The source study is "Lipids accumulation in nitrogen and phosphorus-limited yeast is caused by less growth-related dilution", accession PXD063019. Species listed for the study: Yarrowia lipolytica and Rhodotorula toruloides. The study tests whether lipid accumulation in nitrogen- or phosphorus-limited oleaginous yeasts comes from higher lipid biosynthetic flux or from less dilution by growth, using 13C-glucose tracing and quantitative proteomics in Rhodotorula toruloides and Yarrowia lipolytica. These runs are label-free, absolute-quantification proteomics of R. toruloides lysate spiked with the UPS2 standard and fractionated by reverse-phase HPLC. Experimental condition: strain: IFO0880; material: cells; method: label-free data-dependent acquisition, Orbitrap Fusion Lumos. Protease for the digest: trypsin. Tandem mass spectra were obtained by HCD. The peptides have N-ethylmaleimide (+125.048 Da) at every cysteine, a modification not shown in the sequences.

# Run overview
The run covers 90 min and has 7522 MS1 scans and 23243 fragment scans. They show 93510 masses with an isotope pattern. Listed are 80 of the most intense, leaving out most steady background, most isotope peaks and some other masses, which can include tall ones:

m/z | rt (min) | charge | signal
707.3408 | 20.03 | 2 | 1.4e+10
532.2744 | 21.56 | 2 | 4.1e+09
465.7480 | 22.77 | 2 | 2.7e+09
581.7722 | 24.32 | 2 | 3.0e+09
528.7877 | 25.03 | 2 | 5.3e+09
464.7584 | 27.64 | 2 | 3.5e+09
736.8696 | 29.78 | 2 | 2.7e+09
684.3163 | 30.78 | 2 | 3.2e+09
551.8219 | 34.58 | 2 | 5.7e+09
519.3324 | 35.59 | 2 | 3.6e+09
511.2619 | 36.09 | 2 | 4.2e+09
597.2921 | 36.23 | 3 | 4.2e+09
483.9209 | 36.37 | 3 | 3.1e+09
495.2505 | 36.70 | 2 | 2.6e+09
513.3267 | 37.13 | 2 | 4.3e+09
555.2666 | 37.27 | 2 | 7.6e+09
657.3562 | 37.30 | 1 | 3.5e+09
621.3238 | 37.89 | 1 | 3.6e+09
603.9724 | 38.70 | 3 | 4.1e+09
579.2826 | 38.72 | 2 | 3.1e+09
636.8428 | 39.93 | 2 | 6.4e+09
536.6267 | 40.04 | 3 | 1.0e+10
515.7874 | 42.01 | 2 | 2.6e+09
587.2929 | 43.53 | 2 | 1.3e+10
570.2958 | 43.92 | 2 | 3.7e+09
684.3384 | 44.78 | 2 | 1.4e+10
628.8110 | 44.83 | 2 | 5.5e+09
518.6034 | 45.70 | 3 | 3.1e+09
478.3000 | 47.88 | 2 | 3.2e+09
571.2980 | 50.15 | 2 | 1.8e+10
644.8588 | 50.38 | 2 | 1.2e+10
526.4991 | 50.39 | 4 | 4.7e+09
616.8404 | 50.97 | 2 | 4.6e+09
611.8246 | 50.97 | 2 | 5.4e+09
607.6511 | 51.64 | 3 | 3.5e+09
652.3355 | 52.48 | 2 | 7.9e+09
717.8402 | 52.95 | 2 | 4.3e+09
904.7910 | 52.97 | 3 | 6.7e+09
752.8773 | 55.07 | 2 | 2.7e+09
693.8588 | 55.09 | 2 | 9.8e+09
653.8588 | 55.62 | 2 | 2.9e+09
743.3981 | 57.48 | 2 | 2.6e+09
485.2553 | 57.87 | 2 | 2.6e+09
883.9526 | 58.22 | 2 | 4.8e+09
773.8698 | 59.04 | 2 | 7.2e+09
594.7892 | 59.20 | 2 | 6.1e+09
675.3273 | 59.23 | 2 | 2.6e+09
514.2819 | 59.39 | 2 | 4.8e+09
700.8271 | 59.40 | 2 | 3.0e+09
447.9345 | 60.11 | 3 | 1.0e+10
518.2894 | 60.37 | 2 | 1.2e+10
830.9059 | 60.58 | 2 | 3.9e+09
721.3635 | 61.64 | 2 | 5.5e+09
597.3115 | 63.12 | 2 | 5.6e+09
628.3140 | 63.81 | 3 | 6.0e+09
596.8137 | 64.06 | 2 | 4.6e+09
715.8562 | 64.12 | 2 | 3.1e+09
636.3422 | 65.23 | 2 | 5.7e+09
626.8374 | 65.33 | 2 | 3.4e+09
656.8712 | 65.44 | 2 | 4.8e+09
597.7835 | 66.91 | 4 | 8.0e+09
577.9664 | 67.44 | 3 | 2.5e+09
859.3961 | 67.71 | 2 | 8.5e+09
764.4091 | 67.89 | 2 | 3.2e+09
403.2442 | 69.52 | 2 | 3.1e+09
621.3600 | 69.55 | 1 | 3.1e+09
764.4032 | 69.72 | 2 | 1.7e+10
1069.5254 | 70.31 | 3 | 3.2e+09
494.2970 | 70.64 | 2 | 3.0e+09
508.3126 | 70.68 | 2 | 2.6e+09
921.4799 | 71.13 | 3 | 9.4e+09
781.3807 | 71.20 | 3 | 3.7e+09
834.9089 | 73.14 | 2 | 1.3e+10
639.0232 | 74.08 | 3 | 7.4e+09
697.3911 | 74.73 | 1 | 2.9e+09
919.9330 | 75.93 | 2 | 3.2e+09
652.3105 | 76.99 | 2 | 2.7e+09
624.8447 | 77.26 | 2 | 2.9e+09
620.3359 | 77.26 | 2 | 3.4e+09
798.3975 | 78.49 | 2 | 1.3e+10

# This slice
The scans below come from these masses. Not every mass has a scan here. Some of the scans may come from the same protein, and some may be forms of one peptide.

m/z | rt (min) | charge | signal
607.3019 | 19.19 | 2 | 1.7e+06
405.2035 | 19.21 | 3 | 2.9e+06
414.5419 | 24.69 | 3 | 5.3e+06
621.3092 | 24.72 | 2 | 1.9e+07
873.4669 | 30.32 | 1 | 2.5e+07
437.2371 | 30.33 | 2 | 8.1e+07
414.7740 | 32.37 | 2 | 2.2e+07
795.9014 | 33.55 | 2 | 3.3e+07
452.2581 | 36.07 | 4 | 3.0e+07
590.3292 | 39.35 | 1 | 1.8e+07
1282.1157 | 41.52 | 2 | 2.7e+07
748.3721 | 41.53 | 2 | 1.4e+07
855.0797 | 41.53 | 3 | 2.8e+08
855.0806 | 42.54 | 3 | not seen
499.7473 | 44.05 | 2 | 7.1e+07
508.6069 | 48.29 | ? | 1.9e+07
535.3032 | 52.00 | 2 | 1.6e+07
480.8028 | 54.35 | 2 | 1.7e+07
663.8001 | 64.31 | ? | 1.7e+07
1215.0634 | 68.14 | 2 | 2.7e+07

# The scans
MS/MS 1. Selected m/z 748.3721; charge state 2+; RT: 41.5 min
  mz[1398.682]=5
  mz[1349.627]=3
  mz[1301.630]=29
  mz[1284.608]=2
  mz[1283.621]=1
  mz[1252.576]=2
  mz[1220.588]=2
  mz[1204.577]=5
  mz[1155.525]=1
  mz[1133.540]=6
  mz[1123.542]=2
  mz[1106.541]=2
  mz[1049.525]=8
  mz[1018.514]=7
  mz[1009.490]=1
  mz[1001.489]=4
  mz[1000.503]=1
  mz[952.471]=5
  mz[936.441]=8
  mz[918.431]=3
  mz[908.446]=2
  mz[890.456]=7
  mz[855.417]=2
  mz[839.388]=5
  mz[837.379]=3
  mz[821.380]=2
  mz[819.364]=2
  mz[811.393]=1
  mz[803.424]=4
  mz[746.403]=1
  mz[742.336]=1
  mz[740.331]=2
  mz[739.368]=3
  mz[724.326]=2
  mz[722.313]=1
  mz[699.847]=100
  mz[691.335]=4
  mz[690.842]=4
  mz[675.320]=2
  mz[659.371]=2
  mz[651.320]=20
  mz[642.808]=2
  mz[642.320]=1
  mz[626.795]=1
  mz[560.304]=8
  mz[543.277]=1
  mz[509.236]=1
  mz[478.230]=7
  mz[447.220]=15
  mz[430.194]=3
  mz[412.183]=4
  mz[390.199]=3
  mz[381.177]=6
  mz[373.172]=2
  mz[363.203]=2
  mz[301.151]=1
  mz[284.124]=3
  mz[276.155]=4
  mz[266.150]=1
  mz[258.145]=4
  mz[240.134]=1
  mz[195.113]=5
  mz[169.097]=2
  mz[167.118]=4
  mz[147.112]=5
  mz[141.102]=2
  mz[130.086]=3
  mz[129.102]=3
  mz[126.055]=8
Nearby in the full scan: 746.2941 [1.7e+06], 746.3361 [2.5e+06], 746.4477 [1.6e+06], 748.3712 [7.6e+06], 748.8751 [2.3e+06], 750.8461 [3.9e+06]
Marked peaks: 147.112 (y1 +K), 276.155 (y2 +E), 390.199 (y3 +N), 447.220 (y4 +G), 560.304 (y5 +I), 659.371 (y6 +V), 746.403 (y7 +S), 803.424 (y8 +G), 890.456 (y9 +S), 1018.514 (y10 +Q), 1133.540 (y11 +D), 1204.577 (y12 +A), 1301.630 (y13 +P), 651.320 (y13^2), 1398.682 (y14 +P), 699.847 (y14^2), 195.113 (b2 +PP), 363.203 (b4 +PA), 478.230 (b5 +D), 837.379 (b9), 936.441 (b10 +V), 1049.525 (b11 +I), 1106.541 (b12 +G), 1220.588 (b13 +N), 1349.627 (b14 +E), 129.102 (y1-18), 130.086 (y1-17), 258.145 (y2-18), 373.172 (y3-17), 430.194 (y4-17), 543.277 (y5-17), 1000.503 (y10-18), 1001.489 (y10-17), 1283.621 (y13-18), 1284.608 (y13-17), 642.320 (y13-18^2), 642.808 (y13-17^2), 690.842 (y14-18^2), 691.335 (y14-17^2), 819.364 (b9-18), 918.431 (b10-18), 167.118 (a2), 908.446 (a10), 739.368 (parent-18^2), 141.102 (int. PA-28), 169.097 (int. PA), 266.150 (int. PPA), 284.124 (int. PAD), 381.177 (int. PPAD), 412.183 (int. PADQ), 509.236 (int. PPADQ)
Best match: PPPADQSGSVIGNEK
Probability correct: 0.99
Lower-ranked matches: -

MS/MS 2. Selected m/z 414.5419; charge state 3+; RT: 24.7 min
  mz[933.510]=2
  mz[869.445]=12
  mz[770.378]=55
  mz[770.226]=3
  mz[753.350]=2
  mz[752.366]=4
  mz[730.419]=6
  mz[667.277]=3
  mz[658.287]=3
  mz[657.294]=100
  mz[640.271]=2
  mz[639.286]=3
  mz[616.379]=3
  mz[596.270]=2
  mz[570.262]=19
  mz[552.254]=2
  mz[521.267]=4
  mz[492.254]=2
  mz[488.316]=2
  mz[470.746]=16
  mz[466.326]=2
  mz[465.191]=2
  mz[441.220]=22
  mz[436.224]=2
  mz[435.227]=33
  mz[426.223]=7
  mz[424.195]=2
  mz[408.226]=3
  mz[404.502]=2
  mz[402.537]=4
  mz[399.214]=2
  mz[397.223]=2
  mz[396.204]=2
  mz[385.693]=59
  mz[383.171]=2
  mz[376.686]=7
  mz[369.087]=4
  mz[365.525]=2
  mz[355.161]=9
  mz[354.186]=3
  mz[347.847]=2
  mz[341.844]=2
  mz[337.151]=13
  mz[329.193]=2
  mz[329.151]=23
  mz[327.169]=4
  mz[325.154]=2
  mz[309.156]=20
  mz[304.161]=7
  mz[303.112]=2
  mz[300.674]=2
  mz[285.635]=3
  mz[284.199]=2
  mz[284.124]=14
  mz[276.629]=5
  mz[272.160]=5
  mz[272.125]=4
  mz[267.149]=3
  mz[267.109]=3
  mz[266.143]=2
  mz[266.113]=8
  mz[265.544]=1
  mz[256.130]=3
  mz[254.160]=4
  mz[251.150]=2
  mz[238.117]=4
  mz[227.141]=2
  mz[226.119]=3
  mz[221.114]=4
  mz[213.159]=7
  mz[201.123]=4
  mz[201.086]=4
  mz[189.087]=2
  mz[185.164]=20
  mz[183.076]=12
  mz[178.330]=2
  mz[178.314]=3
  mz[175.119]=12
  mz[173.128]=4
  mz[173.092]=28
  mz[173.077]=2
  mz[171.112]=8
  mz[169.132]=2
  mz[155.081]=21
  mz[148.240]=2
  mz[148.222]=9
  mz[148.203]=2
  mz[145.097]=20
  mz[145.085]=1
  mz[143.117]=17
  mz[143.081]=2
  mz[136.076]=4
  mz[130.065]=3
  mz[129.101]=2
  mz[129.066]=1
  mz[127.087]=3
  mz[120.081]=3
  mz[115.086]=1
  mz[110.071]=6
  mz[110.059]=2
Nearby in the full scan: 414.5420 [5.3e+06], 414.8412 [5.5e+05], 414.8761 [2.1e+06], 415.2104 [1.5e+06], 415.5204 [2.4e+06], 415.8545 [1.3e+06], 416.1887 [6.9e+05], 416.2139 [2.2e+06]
Marked peaks: 175.119 (y1 +R), 304.161 (y2 +E), 441.220 (y3 +H), 221.114 (y3^2), 570.262 (y4 +E), 285.635 (y4^2), 657.294 (y5 +S), 329.151 (y5^2), 770.378 (y6 +L), 385.693 (y6^2), 869.445 (y7 +V), 435.227 (y7^2), 470.746 (y8^2 +A), 521.267 (y9^2 +T), 347.847 (y9^3), 201.086 (b2 +EA), 424.195 (y3-17), 552.254 (y4-18), 276.629 (y4-18^2), 639.286 (y5-18), 640.271 (y5-17), 752.366 (y6-18), 753.350 (y6-17), 376.686 (y6-18^2), 426.223 (y7-18^2), 183.076 (b2-18), 284.124 (b3-18), 355.161 (b4-18), 173.092 (a2), 143.117 (int. AV-28), 171.112 (int. AV), 173.128 (int. LS-28), 185.164 (int. VL-28), 201.123 (int. LS), 213.159 (int. VL), 267.109 (int. EH), 272.160 (int. TAV), 284.199 (int. AVL), 110.071 (immonium H)
Best match: EATAVLSEHER
Probability correct: 0.99
Lower-ranked matches: -

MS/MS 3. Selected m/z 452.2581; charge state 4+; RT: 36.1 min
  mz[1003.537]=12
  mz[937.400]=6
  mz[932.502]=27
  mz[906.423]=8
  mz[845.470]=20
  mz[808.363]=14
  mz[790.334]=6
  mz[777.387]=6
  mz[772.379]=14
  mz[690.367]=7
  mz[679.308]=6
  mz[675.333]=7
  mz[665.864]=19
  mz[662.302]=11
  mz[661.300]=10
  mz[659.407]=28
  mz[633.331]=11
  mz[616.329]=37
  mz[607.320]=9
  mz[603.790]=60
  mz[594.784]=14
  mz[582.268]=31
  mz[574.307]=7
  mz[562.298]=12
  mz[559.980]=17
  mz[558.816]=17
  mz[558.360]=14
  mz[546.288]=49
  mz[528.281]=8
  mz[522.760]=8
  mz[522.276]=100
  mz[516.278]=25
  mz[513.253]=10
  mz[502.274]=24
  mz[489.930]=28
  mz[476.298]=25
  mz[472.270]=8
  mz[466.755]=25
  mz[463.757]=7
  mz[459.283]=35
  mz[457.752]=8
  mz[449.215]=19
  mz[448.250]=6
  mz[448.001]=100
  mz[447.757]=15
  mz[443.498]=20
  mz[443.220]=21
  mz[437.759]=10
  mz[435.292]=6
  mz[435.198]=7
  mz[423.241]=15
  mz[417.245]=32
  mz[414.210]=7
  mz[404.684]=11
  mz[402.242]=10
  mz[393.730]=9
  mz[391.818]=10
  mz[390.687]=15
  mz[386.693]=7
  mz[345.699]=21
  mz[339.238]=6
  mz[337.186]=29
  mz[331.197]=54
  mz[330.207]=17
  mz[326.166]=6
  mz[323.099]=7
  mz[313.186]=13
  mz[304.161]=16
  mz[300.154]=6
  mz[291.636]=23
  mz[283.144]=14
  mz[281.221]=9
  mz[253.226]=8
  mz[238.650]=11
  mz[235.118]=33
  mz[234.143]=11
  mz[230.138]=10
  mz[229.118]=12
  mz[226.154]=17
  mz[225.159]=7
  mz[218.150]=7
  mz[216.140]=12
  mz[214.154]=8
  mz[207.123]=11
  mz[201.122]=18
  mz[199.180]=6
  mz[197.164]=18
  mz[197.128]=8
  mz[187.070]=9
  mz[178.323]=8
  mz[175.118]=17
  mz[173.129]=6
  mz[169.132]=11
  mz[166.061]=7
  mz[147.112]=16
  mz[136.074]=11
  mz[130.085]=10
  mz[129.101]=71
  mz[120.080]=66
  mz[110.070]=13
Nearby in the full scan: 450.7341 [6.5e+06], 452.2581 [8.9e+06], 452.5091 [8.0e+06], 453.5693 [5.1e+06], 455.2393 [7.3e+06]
Marked peaks: 147.112 (y1 +K), 234.143 (y2 +S), 331.197 (y3 +P), 558.360 (y5 +VK), 659.407 (y6 +T), 330.207 (y6^2), 845.470 (y8 +GE), 423.241 (y8^2), 932.502 (y9 +S), 466.755 (y9^2), 1003.537 (y10 +A), 502.274 (y10^2), 558.816 (y11^2 +L), 616.329 (y12^2 +D), 665.864 (y13^2 +V), 489.930 (y14^3 +H), 522.276 (y15^3 +P), 559.980 (y16^3 +I), 339.238 (b3 +KIP), 476.298 (b4 +H), 238.650 (b4^2), 345.699 (b6^2 +VD), 402.242 (b7^2 +L), 437.759 (b8^2 +A), 574.307 (b11^2 +SGE), 129.101 (y1-18), 130.085 (y1-17), 313.186 (y3-18), 457.752 (y9-18^2), 607.320 (y12-18^2), 225.159 (b2-17), 230.138 (b4-17^2), 337.186 (b6-17^2), 393.730 (b7-17^2), 472.270 (b9-18^2), 447.757 (parent-18^4), 448.001 (parent-17^4), 173.129 (int. TV-28), 187.070 (int. GE), 201.122 (int. TV), 207.123 (int. PH-28), 226.154 (int. KP), 229.118 (int. DL), 235.118 (int. PH), 300.154 (int. DLA), 449.215 (int. PHVD), 562.298 (int. PHVDL), 633.331 (int. PHVDLA), 110.070 (immonium H), 448.250 (parent-17^4 13C)
Best match: KIPHVDLASGETVKPSK
Probability correct: 0.98
Lower-ranked matches: -

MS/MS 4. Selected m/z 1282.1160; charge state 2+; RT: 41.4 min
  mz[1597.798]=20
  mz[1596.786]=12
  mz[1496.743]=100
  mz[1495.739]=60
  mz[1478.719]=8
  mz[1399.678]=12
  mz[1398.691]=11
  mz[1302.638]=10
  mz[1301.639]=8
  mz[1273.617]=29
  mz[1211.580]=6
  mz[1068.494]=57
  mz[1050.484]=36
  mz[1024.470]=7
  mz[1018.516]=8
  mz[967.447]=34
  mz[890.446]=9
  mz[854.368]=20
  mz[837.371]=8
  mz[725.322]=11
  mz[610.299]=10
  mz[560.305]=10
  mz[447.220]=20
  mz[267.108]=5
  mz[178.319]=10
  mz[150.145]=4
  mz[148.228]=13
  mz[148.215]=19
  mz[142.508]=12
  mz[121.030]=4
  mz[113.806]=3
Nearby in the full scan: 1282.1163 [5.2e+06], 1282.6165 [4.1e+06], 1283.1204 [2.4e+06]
Compared with scan 1, the neutral mass is about 1067.49 Da heavier. The two peak together, so the shorter may have broken off the longer in the ion source. The peaks in common include scan 1's y4, y5, y10, y13 and y14.
Marked peaks: 447.220 (y4), 560.305 (y5 +I), 1018.516 (y10), 1301.639 (y13 +PAD), 1398.691 (y14 +P), 1495.739 (y15 +P), 1596.786 (y16 +T), 610.299 (b7), 725.322 (b8 +D), 854.368 (b9 +E), 967.447 (b10 +I), 1068.494 (b11 +T), 1478.719 (y15-17), 1050.484 (b11-18), 1273.617 (parent-17^2), 1302.638 (y13 13C), 1496.743 (y15 13C), 1597.798 (y16 13C)
Best match: AAAASTHDEITPPPADQSGSVIGNEK
Probability correct: 0.90
Lower-ranked matches: -

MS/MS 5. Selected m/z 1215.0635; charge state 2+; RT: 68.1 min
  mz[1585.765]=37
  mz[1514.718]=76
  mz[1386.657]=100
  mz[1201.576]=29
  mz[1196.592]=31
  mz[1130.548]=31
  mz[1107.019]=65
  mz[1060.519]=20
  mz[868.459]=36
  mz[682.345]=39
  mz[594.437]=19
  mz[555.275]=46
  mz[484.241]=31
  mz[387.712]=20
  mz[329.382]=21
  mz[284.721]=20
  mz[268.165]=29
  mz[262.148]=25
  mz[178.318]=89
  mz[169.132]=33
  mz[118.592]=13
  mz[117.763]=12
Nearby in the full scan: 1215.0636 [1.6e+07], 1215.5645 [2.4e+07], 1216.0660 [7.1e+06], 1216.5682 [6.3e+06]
Marked peaks: 262.148 (y2 +SR), 682.345 (y6), 868.459 (y8 +SV), 1130.548 (y10 +FD), 1201.576 (y11 +A), 1386.657 (y14 +GGA), 1514.718 (y16 +GA), 1585.765 (y17 +A), 1107.019 (y24^2), 484.241 (b5), 555.275 (b6 +A), 268.165 (int. PVA)
Best match: TDPVAASSDAGAGGAAFDSVYSGLSR
Probability correct: 0.90
Lower-ranked matches: -

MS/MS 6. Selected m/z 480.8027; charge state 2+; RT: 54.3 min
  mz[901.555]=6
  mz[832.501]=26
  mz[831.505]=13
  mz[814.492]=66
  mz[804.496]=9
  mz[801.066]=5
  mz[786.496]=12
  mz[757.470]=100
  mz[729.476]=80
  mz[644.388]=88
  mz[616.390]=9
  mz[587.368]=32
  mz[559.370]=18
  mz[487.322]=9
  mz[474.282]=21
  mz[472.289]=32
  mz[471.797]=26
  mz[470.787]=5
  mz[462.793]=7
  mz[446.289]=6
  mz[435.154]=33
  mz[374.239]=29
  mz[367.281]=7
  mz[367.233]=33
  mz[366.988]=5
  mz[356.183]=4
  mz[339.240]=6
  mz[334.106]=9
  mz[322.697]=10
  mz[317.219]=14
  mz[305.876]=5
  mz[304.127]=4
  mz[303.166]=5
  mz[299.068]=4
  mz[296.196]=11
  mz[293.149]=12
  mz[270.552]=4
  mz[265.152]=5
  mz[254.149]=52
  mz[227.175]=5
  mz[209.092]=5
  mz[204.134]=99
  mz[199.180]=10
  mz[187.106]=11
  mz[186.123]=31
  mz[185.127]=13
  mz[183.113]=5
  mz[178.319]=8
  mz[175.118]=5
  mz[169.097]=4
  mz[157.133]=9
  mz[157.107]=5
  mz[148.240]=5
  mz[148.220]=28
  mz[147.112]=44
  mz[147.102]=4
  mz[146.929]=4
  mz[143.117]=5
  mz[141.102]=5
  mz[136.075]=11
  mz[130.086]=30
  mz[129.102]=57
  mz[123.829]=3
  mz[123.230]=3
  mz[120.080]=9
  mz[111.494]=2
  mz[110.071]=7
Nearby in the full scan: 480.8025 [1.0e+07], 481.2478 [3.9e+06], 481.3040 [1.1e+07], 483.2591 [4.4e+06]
Marked peaks: 147.112 (y1 +K), 204.134 (y2 +G), 317.219 (y3 +L), 374.239 (y4 +G), 487.322 (y5 +I), 804.496 (y8 +FGL), 474.282 (b4), 587.368 (b5 +I), 644.388 (b6 +G), 322.697 (b6^2), 757.470 (b7 +L), 814.492 (b8 +G), 129.102 (y1-18), 130.086 (y1-17), 186.123 (y2-18), 187.106 (y2-17), 446.289 (a4), 559.370 (a5), 616.390 (a6), 729.476 (a7), 786.496 (a8), 471.797 (parent-18^2), 472.289 (parent-17^2), 199.180 (int. LI-28), 227.175 (int. LI), 120.080 (immonium F)
Best match: RFGLIGLGK
Probability correct: 0.99
Lower-ranked matches: -

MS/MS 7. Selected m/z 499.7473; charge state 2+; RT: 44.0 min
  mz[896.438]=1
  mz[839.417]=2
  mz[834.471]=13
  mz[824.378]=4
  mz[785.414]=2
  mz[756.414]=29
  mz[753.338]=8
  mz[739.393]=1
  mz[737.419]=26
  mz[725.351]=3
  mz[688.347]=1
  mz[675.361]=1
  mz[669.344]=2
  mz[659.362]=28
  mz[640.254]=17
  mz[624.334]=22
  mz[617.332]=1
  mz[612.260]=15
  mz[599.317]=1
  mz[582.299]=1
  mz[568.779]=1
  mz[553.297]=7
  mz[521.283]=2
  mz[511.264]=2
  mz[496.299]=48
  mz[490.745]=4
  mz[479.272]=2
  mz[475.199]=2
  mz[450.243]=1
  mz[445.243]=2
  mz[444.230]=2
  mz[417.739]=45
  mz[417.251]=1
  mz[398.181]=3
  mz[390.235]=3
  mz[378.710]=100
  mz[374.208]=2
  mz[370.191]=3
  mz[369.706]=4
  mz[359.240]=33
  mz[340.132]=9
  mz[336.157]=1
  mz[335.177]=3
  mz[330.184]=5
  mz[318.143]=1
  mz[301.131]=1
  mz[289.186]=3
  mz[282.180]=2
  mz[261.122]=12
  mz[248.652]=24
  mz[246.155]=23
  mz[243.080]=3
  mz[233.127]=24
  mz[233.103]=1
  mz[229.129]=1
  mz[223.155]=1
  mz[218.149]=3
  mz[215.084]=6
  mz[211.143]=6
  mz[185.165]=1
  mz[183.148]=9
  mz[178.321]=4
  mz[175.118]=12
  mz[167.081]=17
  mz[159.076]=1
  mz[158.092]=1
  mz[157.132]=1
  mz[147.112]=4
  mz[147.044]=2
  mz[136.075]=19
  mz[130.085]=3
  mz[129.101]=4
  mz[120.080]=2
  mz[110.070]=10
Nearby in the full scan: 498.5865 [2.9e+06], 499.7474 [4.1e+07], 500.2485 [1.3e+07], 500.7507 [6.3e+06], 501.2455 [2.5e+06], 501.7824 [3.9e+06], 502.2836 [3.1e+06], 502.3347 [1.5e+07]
Marked peaks: 175.118 (y1 +R), 246.155 (y2 +A), 359.240 (y3 +I), 496.299 (y4 +H), 248.652 (y4^2), 659.362 (y5 +Y), 330.184 (y5^2), 756.414 (y6 +P), 378.710 (y6^2), 444.230 (y7^2 +M), 243.080 (b2 +[Gln->pyro-Glu]-QM), 340.132 (b3 +P), 640.254 (b5 +YH), 753.338 (b6 +I), 824.378 (b7 +A), 158.092 (y1-17), 229.129 (y2-17), 479.272 (y4-17), 739.393 (y6-17), 215.084 (a2), 612.260 (a5), 490.745 (parent-18^2), 233.127 (int. PY-28), 261.122 (int. PY), 301.131 (int. YH), 398.181 (int. PYH), 511.264 (int. PYHI), 582.299 (int. PYHIA), 110.070 (immonium H), 136.075 (immonium Y)
Best match: [Gln->pyro-Glu]-QMPYHIAR
Probability correct: 0.99
Lower-ranked matches: -

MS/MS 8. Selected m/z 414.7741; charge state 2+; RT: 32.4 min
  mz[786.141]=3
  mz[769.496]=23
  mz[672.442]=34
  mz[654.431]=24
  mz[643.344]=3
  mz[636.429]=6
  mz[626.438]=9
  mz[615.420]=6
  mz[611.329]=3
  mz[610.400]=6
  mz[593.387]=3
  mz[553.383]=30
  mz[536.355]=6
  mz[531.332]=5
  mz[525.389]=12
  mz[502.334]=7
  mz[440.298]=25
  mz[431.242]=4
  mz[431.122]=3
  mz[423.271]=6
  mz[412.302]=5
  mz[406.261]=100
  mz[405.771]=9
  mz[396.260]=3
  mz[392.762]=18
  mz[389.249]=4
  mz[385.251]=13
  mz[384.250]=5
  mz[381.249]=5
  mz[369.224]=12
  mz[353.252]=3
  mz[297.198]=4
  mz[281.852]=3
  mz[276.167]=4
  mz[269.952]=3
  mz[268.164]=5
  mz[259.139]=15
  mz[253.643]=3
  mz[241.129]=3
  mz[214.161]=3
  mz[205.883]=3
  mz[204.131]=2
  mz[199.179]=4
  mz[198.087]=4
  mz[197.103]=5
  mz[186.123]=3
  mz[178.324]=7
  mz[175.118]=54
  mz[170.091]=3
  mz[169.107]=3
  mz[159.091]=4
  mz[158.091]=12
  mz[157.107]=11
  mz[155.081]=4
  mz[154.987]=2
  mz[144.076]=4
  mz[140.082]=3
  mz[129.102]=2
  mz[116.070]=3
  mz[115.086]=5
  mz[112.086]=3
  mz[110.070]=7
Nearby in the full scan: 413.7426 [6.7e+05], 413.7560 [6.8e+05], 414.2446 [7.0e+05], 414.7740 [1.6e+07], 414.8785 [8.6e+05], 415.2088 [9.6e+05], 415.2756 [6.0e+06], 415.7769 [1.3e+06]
Marked peaks: 175.118 (y1 +R), 276.167 (y2 +T), 389.249 (y3 +I), 502.334 (y4 +L), 615.420 (y5 +L), 672.442 (y6 +G), 440.298 (b4), 553.383 (b5 +I), 654.431 (b6 +T), 157.107 (y1-18), 158.091 (y1-17), 259.139 (y2-17), 197.103 (b2-17), 423.271 (b4-17), 536.355 (b5-17), 412.302 (a4), 525.389 (a5), 626.438 (a6), 405.771 (parent-18^2), 406.261 (parent-17^2), 112.086 (immonium R-17)
Best match: RGLLITR
Probability correct: 0.98
Lower-ranked matches: -

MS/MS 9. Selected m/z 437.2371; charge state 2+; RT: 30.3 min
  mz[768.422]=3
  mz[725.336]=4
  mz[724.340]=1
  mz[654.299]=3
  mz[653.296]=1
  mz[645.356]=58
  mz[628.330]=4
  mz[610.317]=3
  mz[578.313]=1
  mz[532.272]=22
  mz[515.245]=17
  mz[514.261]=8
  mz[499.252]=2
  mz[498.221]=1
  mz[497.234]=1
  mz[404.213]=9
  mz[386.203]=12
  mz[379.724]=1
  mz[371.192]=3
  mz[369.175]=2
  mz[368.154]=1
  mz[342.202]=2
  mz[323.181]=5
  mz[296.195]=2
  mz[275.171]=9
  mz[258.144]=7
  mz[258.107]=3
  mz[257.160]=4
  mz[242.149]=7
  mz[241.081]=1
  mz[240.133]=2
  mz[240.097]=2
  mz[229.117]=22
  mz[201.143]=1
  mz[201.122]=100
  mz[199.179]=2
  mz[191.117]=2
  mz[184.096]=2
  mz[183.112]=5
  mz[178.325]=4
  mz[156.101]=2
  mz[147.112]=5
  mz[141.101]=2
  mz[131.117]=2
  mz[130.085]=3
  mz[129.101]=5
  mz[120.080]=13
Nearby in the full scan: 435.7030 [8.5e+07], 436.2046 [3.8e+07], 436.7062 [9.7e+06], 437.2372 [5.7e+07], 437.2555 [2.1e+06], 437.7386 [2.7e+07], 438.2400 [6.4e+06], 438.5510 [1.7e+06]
Marked peaks: 147.112 (y1 +K), 275.171 (y2 +Q), 404.213 (y3 +E), 532.272 (y4 +Q), 645.356 (y5 +L), 323.181 (y5^2), 379.724 (y6^2 +L), 229.117 (b2 +DL), 342.202 (b3 +L), 129.101 (y1-18), 130.085 (y1-17), 257.160 (y2-18), 258.144 (y2-17), 386.203 (y3-18), 514.261 (y4-18), 515.245 (y4-17), 628.330 (y5-17), 201.122 (a2), 240.097 (int. QE-18), 242.149 (int. LQ), 258.107 (int. QE), 371.192 (int. LQE), 499.252 (int. LQEQ)
Best match: DLLQEQK
Probability correct: 0.95
Lower-ranked matches: -

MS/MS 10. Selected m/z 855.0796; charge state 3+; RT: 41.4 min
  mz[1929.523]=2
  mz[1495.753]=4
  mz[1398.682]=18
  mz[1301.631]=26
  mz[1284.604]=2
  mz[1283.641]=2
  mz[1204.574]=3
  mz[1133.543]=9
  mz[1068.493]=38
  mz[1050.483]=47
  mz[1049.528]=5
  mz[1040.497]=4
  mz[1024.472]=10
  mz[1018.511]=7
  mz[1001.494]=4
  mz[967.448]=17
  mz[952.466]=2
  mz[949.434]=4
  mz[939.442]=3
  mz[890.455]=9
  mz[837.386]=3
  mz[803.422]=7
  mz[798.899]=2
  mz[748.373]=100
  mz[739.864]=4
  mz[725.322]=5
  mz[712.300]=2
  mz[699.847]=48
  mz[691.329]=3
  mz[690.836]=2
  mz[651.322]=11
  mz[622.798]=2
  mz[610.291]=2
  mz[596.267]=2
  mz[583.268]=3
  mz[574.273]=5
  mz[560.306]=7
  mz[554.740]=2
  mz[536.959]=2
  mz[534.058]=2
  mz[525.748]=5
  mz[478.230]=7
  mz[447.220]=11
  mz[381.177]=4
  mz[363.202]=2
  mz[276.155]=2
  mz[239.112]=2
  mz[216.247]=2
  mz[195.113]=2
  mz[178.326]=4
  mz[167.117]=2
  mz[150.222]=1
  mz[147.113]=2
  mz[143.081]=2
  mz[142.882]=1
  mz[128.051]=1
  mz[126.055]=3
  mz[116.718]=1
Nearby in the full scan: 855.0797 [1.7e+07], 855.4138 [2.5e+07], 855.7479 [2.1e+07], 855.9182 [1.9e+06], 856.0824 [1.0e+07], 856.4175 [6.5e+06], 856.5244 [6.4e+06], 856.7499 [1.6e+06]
Same neutral mass as scan 4, at another charge and at about the same time. Shared peaks include scan 4's b10, b11, y4, y5, y10, y13, y14 and y15.
Marked peaks: 147.113 (y1 +K), 276.155 (y2 +E), 447.220 (y4 +GN), 560.306 (y5 +I), 803.422 (y8 +GSV), 890.455 (y9 +S), 1018.511 (y10 +Q), 1133.543 (y11 +D), 1204.574 (y12 +A), 1301.631 (y13 +P), 651.322 (y13^2), 1398.682 (y14 +P), 699.847 (y14^2), 1495.753 (y15 +P), 748.373 (y15^2), 798.899 (y16^2 +T), 143.081 (b2 +AA), 610.291 (b7), 725.322 (b8 +D), 967.448 (b10 +EI), 1068.493 (b11 +T), 583.268 (b12^2 +P), 837.386 (b17^2), 1001.494 (y10-17), 1283.641 (y13-18), 1284.604 (y13-17), 690.836 (y14-18^2), 691.329 (y14-17^2), 739.864 (y15-17^2), 949.434 (b10-18), 1050.483 (b11-18), 525.748 (b11-18^2), 574.273 (b12-18^2), 622.798 (b13-18^2), 1040.497 (a11), 167.117 (int. PP-28), 195.113 (int. PP), 239.112 (int. TH), 363.202 (int. PPPA), 381.177 (int. PPAD), 478.230 (int. PPPAD), 596.267 (int. PPADQS)
Best match: AAAASTHDEITPPPADQSGSVIGNEK
Probability correct: 0.99
Lower-ranked matches: -

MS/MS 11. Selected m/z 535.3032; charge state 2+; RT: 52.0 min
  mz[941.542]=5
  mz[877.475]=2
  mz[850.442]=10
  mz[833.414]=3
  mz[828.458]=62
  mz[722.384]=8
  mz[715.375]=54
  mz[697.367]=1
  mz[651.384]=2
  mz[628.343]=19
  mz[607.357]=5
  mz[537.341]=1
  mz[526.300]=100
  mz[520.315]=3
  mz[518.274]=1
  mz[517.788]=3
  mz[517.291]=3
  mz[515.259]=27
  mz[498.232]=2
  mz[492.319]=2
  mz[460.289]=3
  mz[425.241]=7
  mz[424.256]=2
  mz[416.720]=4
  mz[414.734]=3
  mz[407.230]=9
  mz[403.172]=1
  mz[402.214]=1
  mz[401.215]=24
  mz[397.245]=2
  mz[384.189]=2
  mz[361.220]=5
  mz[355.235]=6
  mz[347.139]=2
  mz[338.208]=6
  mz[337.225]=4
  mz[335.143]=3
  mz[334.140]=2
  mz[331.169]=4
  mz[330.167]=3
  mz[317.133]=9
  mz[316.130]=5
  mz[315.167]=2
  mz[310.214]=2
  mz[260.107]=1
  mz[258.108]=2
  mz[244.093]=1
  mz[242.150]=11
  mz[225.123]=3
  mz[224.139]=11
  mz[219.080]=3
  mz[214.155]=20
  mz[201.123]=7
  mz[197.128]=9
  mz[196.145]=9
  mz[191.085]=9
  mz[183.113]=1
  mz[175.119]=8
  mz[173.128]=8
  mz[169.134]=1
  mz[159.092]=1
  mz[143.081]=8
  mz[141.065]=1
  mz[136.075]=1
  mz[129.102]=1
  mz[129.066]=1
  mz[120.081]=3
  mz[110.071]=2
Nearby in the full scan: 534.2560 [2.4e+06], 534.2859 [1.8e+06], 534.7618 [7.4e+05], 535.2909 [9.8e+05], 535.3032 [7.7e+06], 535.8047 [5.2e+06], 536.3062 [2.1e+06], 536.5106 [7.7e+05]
Marked peaks: 175.119 (y1 +R), 401.215 (y3 +PE), 515.259 (y4 +N), 628.343 (y5 +L), 715.375 (y6 +S), 828.458 (y7 +L), 414.734 (y7^2), 941.542 (y8 +L), 242.150 (b2 +QL), 355.235 (b3 +L), 384.189 (y3-17), 498.232 (y4-17), 697.367 (y6-18), 224.139 (b2-18), 225.123 (b2-17), 337.225 (b3-18), 338.208 (b3-17), 424.256 (b4-18), 425.241 (b4-17), 537.341 (b5-18), 651.384 (b6-18), 877.475 (b8-18), 214.155 (a2), 526.300 (parent-18^2), 173.128 (int. LS-28), 183.113 (int. LS-18), 201.123 (int. LS), 315.167 (int. SLN)
Best match: QLLSLNPER
Probability correct: 0.99
Lower-ranked matches: -

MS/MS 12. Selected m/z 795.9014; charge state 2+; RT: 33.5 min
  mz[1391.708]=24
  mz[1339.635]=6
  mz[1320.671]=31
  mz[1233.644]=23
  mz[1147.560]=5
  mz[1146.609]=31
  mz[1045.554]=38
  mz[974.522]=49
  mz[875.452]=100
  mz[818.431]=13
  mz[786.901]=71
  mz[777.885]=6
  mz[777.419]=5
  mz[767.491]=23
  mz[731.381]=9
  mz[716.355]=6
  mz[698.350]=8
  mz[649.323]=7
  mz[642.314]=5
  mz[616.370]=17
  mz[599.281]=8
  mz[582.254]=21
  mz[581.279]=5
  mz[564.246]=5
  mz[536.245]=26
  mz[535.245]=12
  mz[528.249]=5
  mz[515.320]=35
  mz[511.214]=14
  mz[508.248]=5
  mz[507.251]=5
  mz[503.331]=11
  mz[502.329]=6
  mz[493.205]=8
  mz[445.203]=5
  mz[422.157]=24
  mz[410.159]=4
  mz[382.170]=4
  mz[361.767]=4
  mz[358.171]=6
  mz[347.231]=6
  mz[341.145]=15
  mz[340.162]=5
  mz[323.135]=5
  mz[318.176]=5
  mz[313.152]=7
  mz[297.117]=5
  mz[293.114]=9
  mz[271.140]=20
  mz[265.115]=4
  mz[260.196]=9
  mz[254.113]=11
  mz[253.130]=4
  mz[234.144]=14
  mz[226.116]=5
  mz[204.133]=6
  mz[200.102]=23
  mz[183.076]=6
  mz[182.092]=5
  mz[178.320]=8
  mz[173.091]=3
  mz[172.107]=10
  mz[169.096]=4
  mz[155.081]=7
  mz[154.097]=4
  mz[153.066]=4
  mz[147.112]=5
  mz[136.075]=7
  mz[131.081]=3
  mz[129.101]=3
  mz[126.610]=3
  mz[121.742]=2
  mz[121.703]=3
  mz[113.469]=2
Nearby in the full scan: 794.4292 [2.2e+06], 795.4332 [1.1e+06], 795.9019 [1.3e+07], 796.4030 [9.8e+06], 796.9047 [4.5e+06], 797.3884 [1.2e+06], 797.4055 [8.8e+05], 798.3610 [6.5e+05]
Marked peaks: 147.112 (y1 +K), 234.144 (y2 +S), 347.231 (y3 +L), 515.320 (y5 +PA), 616.370 (y6 +T), 731.381 (y7 +D), 818.431 (y8 +S), 875.452 (y9 +G), 974.522 (y10 +V), 1045.554 (y11 +A), 1146.609 (y12 +T), 1233.644 (y13 +S), 1320.671 (y14 +S), 1391.708 (y15 +A), 200.102 (b2 +QA), 271.140 (b3 +A), 358.171 (b4 +S), 445.203 (b5 +S), 716.355 (b8 +TAV), 182.092 (b2-18), 183.076 (b2-17), 253.130 (b3-18), 254.113 (b3-17), 340.162 (b4-18), 341.145 (b4-17), 528.249 (b6-18), 599.281 (b7-18), 698.350 (b8-18), 1339.635 (b15-18), 172.107 (a2), 786.901 (parent-18^2), 155.081 (int. TA-18), 173.091 (int. TA)
Best match: QAASSTAVGSDTPALSK
Probability correct: 0.99
Lower-ranked matches: -

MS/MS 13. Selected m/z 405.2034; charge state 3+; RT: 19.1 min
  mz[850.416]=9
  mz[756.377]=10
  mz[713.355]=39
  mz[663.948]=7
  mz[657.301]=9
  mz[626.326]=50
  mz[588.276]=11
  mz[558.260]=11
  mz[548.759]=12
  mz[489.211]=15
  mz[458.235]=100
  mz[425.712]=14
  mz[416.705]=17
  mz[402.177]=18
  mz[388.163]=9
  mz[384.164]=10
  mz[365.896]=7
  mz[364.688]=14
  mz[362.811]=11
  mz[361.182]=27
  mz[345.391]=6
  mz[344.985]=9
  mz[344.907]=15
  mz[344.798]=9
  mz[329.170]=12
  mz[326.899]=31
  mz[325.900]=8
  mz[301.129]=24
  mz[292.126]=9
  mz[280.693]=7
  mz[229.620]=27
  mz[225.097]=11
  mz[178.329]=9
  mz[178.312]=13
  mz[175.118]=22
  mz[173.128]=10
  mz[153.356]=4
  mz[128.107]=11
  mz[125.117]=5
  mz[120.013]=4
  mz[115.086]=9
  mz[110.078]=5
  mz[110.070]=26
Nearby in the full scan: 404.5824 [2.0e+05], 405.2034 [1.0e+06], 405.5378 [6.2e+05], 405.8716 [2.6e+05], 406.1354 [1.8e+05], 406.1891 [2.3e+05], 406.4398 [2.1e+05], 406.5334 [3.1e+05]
Marked peaks: 175.118 (y1 +R), 361.182 (y3 +GE), 458.235 (y4 +P), 229.620 (y4^2), 626.326 (y6 +PA), 713.355 (y7 +S), 850.416 (y8 +H), 425.712 (y8^2), 588.276 (b5), 756.377 (b7 +PA), 416.705 (y8-18^2), 548.759 (y10-18^2), 173.128 (a2), 225.097 (int. HS), 301.129 (int. YH), 384.164 (int. TYH-18), 388.163 (int. YHS), 402.177 (int. TYH), 489.211 (int. TYHS), 110.070 (immonium H)
Best match: VTYHSPAPGER
Probability correct: 0.99
Lower-ranked matches: -

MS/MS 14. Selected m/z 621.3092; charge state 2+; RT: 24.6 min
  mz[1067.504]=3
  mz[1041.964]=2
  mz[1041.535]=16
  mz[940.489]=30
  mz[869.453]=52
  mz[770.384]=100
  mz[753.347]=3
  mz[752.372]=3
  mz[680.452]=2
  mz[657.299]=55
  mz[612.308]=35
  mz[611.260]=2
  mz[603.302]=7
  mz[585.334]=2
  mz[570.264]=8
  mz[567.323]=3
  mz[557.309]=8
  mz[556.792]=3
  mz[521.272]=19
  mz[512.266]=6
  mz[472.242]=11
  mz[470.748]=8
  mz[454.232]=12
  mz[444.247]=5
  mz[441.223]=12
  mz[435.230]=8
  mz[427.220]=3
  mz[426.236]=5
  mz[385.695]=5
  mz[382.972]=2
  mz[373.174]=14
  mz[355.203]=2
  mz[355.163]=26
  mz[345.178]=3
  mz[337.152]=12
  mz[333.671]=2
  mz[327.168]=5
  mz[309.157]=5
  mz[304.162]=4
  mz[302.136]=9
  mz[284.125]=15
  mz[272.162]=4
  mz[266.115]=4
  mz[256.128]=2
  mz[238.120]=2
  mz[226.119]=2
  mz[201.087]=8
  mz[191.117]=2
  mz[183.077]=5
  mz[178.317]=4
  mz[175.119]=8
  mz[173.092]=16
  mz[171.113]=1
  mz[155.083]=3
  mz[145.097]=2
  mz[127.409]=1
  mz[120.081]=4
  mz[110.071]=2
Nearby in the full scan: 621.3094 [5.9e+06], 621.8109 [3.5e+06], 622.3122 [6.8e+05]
Same neutral mass as scan 2, in a different charge state and at about the same time. The peaks in common include scan 2's y4, y5, y6, y6^2, y7, y7^2, y8^2 and y9^2.
Marked peaks: 175.119 (y1 +R), 304.162 (y2 +E), 441.223 (y3 +H), 570.264 (y4 +E), 657.299 (y5 +S), 770.384 (y6 +L), 385.695 (y6^2), 869.453 (y7 +V), 435.230 (y7^2), 940.489 (y8 +A), 470.748 (y8^2), 1041.535 (y9 +T), 521.272 (y9^2), 556.792 (y10^2 +A), 201.087 (b2 +EA), 302.136 (b3 +T), 373.174 (b4 +A), 472.242 (b5 +V), 1067.504 (b10), 752.372 (y6-18), 512.266 (y9-18^2), 183.077 (b2-18), 284.125 (b3-18), 355.163 (b4-18), 454.232 (b5-18), 173.092 (a2), 345.178 (a4), 444.247 (a5), 612.308 (parent-18^2), 171.113 (int. AV), 272.162 (int. TAV), 110.071 (immonium H)
Best match: EATAVLSEHER
Probability correct: 0.99
Lower-ranked matches: -

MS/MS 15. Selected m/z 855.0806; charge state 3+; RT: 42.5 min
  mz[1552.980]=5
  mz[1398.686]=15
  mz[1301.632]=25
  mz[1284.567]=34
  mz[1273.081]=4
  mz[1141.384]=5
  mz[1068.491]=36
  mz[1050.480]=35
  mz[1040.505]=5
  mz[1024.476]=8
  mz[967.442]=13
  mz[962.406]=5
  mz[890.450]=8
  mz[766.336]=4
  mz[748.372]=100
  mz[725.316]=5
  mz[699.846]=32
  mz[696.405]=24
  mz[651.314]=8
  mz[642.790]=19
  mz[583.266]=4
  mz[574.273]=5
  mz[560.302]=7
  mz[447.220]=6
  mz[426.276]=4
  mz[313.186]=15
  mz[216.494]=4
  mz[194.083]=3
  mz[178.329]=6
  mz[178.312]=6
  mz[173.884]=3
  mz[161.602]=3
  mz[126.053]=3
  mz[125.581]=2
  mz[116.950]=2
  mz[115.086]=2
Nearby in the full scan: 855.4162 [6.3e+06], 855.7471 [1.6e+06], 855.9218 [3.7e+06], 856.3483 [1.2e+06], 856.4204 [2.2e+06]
The same neutral mass as scan 4, at another charge. Shared peaks include that scan's b8, b10, b11, y4, y5, y13 and y14.
Marked peaks: 447.220 (y4), 560.302 (y5 +I), 890.450 (y9), 1301.632 (y13), 651.314 (y13^2), 1398.686 (y14 +P), 699.846 (y14^2), 748.372 (y15^2 +P), 725.316 (b8), 967.442 (b10 +EI), 1068.491 (b11 +T), 583.266 (b12^2 +P), 1050.480 (b11-18), 574.273 (b12-18^2), 115.086 (a2)
Best match: AAAASTHDEITPPPADQSGSVIGNEK
Probability correct: 0.90
Lower-ranked matches: -

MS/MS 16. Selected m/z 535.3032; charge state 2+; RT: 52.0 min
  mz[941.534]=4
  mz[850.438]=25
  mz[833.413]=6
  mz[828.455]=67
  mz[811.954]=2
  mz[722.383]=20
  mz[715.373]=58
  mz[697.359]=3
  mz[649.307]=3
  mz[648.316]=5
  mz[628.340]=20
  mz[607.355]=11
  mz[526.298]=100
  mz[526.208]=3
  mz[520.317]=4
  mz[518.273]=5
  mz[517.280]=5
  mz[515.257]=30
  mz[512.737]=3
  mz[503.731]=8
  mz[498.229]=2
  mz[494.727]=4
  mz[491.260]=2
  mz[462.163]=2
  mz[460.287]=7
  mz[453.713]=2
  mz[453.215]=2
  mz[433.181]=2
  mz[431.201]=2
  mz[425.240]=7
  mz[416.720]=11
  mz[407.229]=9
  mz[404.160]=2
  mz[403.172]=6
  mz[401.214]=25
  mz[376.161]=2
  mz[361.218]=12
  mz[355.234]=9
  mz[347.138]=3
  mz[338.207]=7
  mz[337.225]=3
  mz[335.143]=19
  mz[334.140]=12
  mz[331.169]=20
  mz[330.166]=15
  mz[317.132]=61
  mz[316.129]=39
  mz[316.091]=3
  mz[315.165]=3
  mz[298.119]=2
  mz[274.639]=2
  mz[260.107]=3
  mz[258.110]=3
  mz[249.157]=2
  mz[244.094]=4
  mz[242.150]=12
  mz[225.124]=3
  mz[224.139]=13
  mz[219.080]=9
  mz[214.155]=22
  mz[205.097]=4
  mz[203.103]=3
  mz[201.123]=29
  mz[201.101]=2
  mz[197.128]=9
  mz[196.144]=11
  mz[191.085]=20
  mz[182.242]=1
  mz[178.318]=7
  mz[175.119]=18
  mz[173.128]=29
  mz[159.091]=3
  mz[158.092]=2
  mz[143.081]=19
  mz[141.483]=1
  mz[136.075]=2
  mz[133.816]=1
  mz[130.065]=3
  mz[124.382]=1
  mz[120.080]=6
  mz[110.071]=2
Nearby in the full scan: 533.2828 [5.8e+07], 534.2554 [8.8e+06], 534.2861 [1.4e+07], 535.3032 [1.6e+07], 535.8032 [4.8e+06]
Same precursor as scan 11 and at about the same time. Recurring here: scan 11's b3, y1, y3, y4, y5, y6, y7 and y8.
Marked peaks: 175.119 (y1 +R), 401.214 (y3 +PE), 515.257 (y4 +N), 628.340 (y5 +L), 715.373 (y6 +S), 828.455 (y7 +L), 941.534 (y8 +L), 242.150 (b2 +QL), 355.234 (b3 +L), 158.092 (y1-17), 498.229 (y4-17), 697.359 (y6-18), 224.139 (b2-18), 225.124 (b2-17), 337.225 (b3-18), 338.207 (b3-17), 425.240 (b4-17), 214.155 (a2), 526.298 (parent-18^2), 173.128 (int. LS-28), 201.123 (int. LS), 315.165 (int. SLN)
Best match: QLLSLNPER
Probability correct: 0.99
Lower-ranked matches: -

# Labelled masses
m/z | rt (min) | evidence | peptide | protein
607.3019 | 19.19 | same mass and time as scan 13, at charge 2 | VTYHSPAPGER | Uncharacterized protein (A0A2T0AFX5)
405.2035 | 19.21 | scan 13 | VTYHSPAPGER | Uncharacterized protein (A0A2T0AFX5)
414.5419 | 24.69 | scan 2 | EATAVLSEHER | BY PROTMAP: gi|342319140|gb|EGU11091.1| putative Clathrin-coated vesicle protein [Rhodotorula glutinis ATCC 204091] (A0A0K3C9Z6)
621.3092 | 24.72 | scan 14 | EATAVLSEHER | BY PROTMAP: gi|342319140|gb|EGU11091.1| putative Clathrin-coated vesicle protein [Rhodotorula glutinis ATCC 204091] (A0A0K3C9Z6)
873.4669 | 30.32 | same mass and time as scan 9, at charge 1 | DLLQEQK | UDP-N-acetylglucosamine diphosphorylase (A0A0K3C7I8)
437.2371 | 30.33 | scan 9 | DLLQEQK | UDP-N-acetylglucosamine diphosphorylase (A0A0K3C7I8)
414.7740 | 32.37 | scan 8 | RGLLITR | BY PROTMAP: gi|342319140|gb|EGU11091.1| putative Clathrin-coated vesicle protein [Rhodotorula glutinis ATCC 204091] (A0A0K3C9Z6)
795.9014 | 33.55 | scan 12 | QAASSTAVGSDTPALSK | Uncharacterized protein (A0A2T0AFX5)
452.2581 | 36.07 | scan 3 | KIPHVDLASGETVKPSK | UDP-N-acetylglucosamine diphosphorylase (A0A0K3C7I8)
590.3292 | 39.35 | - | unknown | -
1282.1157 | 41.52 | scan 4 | AAAASTHDEITPPPADQSGSVIGNEK | UDP-N-acetylglucosamine diphosphorylase (A0A0K3C7I8)
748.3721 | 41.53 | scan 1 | PPPADQSGSVIGNEK | UDP-N-acetylglucosamine diphosphorylase (A0A0K3C7I8)
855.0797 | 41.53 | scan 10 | AAAASTHDEITPPPADQSGSVIGNEK | UDP-N-acetylglucosamine diphosphorylase (A0A0K3C7I8)
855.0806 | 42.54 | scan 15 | AAAASTHDEITPPPADQSGSVIGNEK | UDP-N-acetylglucosamine diphosphorylase (A0A0K3C7I8)
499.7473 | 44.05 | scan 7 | [Gln->pyro-Glu]-QMPYHIAR | UDP-N-acetylglucosamine diphosphorylase (A0A0K3C7I8)
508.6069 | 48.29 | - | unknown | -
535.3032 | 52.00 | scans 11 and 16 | QLLSLNPER | UDP-N-acetylglucosamine diphosphorylase (A0A0K3C7I8)
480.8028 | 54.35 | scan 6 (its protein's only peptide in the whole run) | RFGLIGLGK | Uncharacterized protein (A0A0K3CQ80) (rests on one peptide)
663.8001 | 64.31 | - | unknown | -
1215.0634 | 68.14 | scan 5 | TDPVAASSDAGAGGAAFDSVYSGLSR | BY PROTMAP: gi|342319140|gb|EGU11091.1| putative Clathrin-coated vesicle protein [Rhodotorula glutinis ATCC 204091] (A0A0K3C9Z6)

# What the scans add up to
- Scans 1, 3, 4, 7, 9, 10, 11, 15 and 16: 6 peptides of UDP-N-acetylglucosamine diphosphorylase (FGENESH: predicted gene_1.634, A0A0K3C7I8). These scans cover residues 42-50, 64-89, 358-365, 367-383 and 434-440 of its 494 residues.
- Scans 2, 5, 8 and 14: 3 peptides of BY PROTMAP: gi|342319140|gb|EGU11091.1| putative Clathrin-coated vesicle protein [Rhodotorula glutinis ATCC 204091] (FGENESH: predicted gene_3.5, A0A0K3C9Z6). These scans cover residues 2225-2231, 2409-2434 and 2898-2908 of its 2945 residues.
- Scans 12 and 13: 2 peptides of Uncharacterized protein (AAT19DRAFT_12313, A0A2T0AFX5). These scans cover residues 315-325 and 479-495 of its 1046 residues.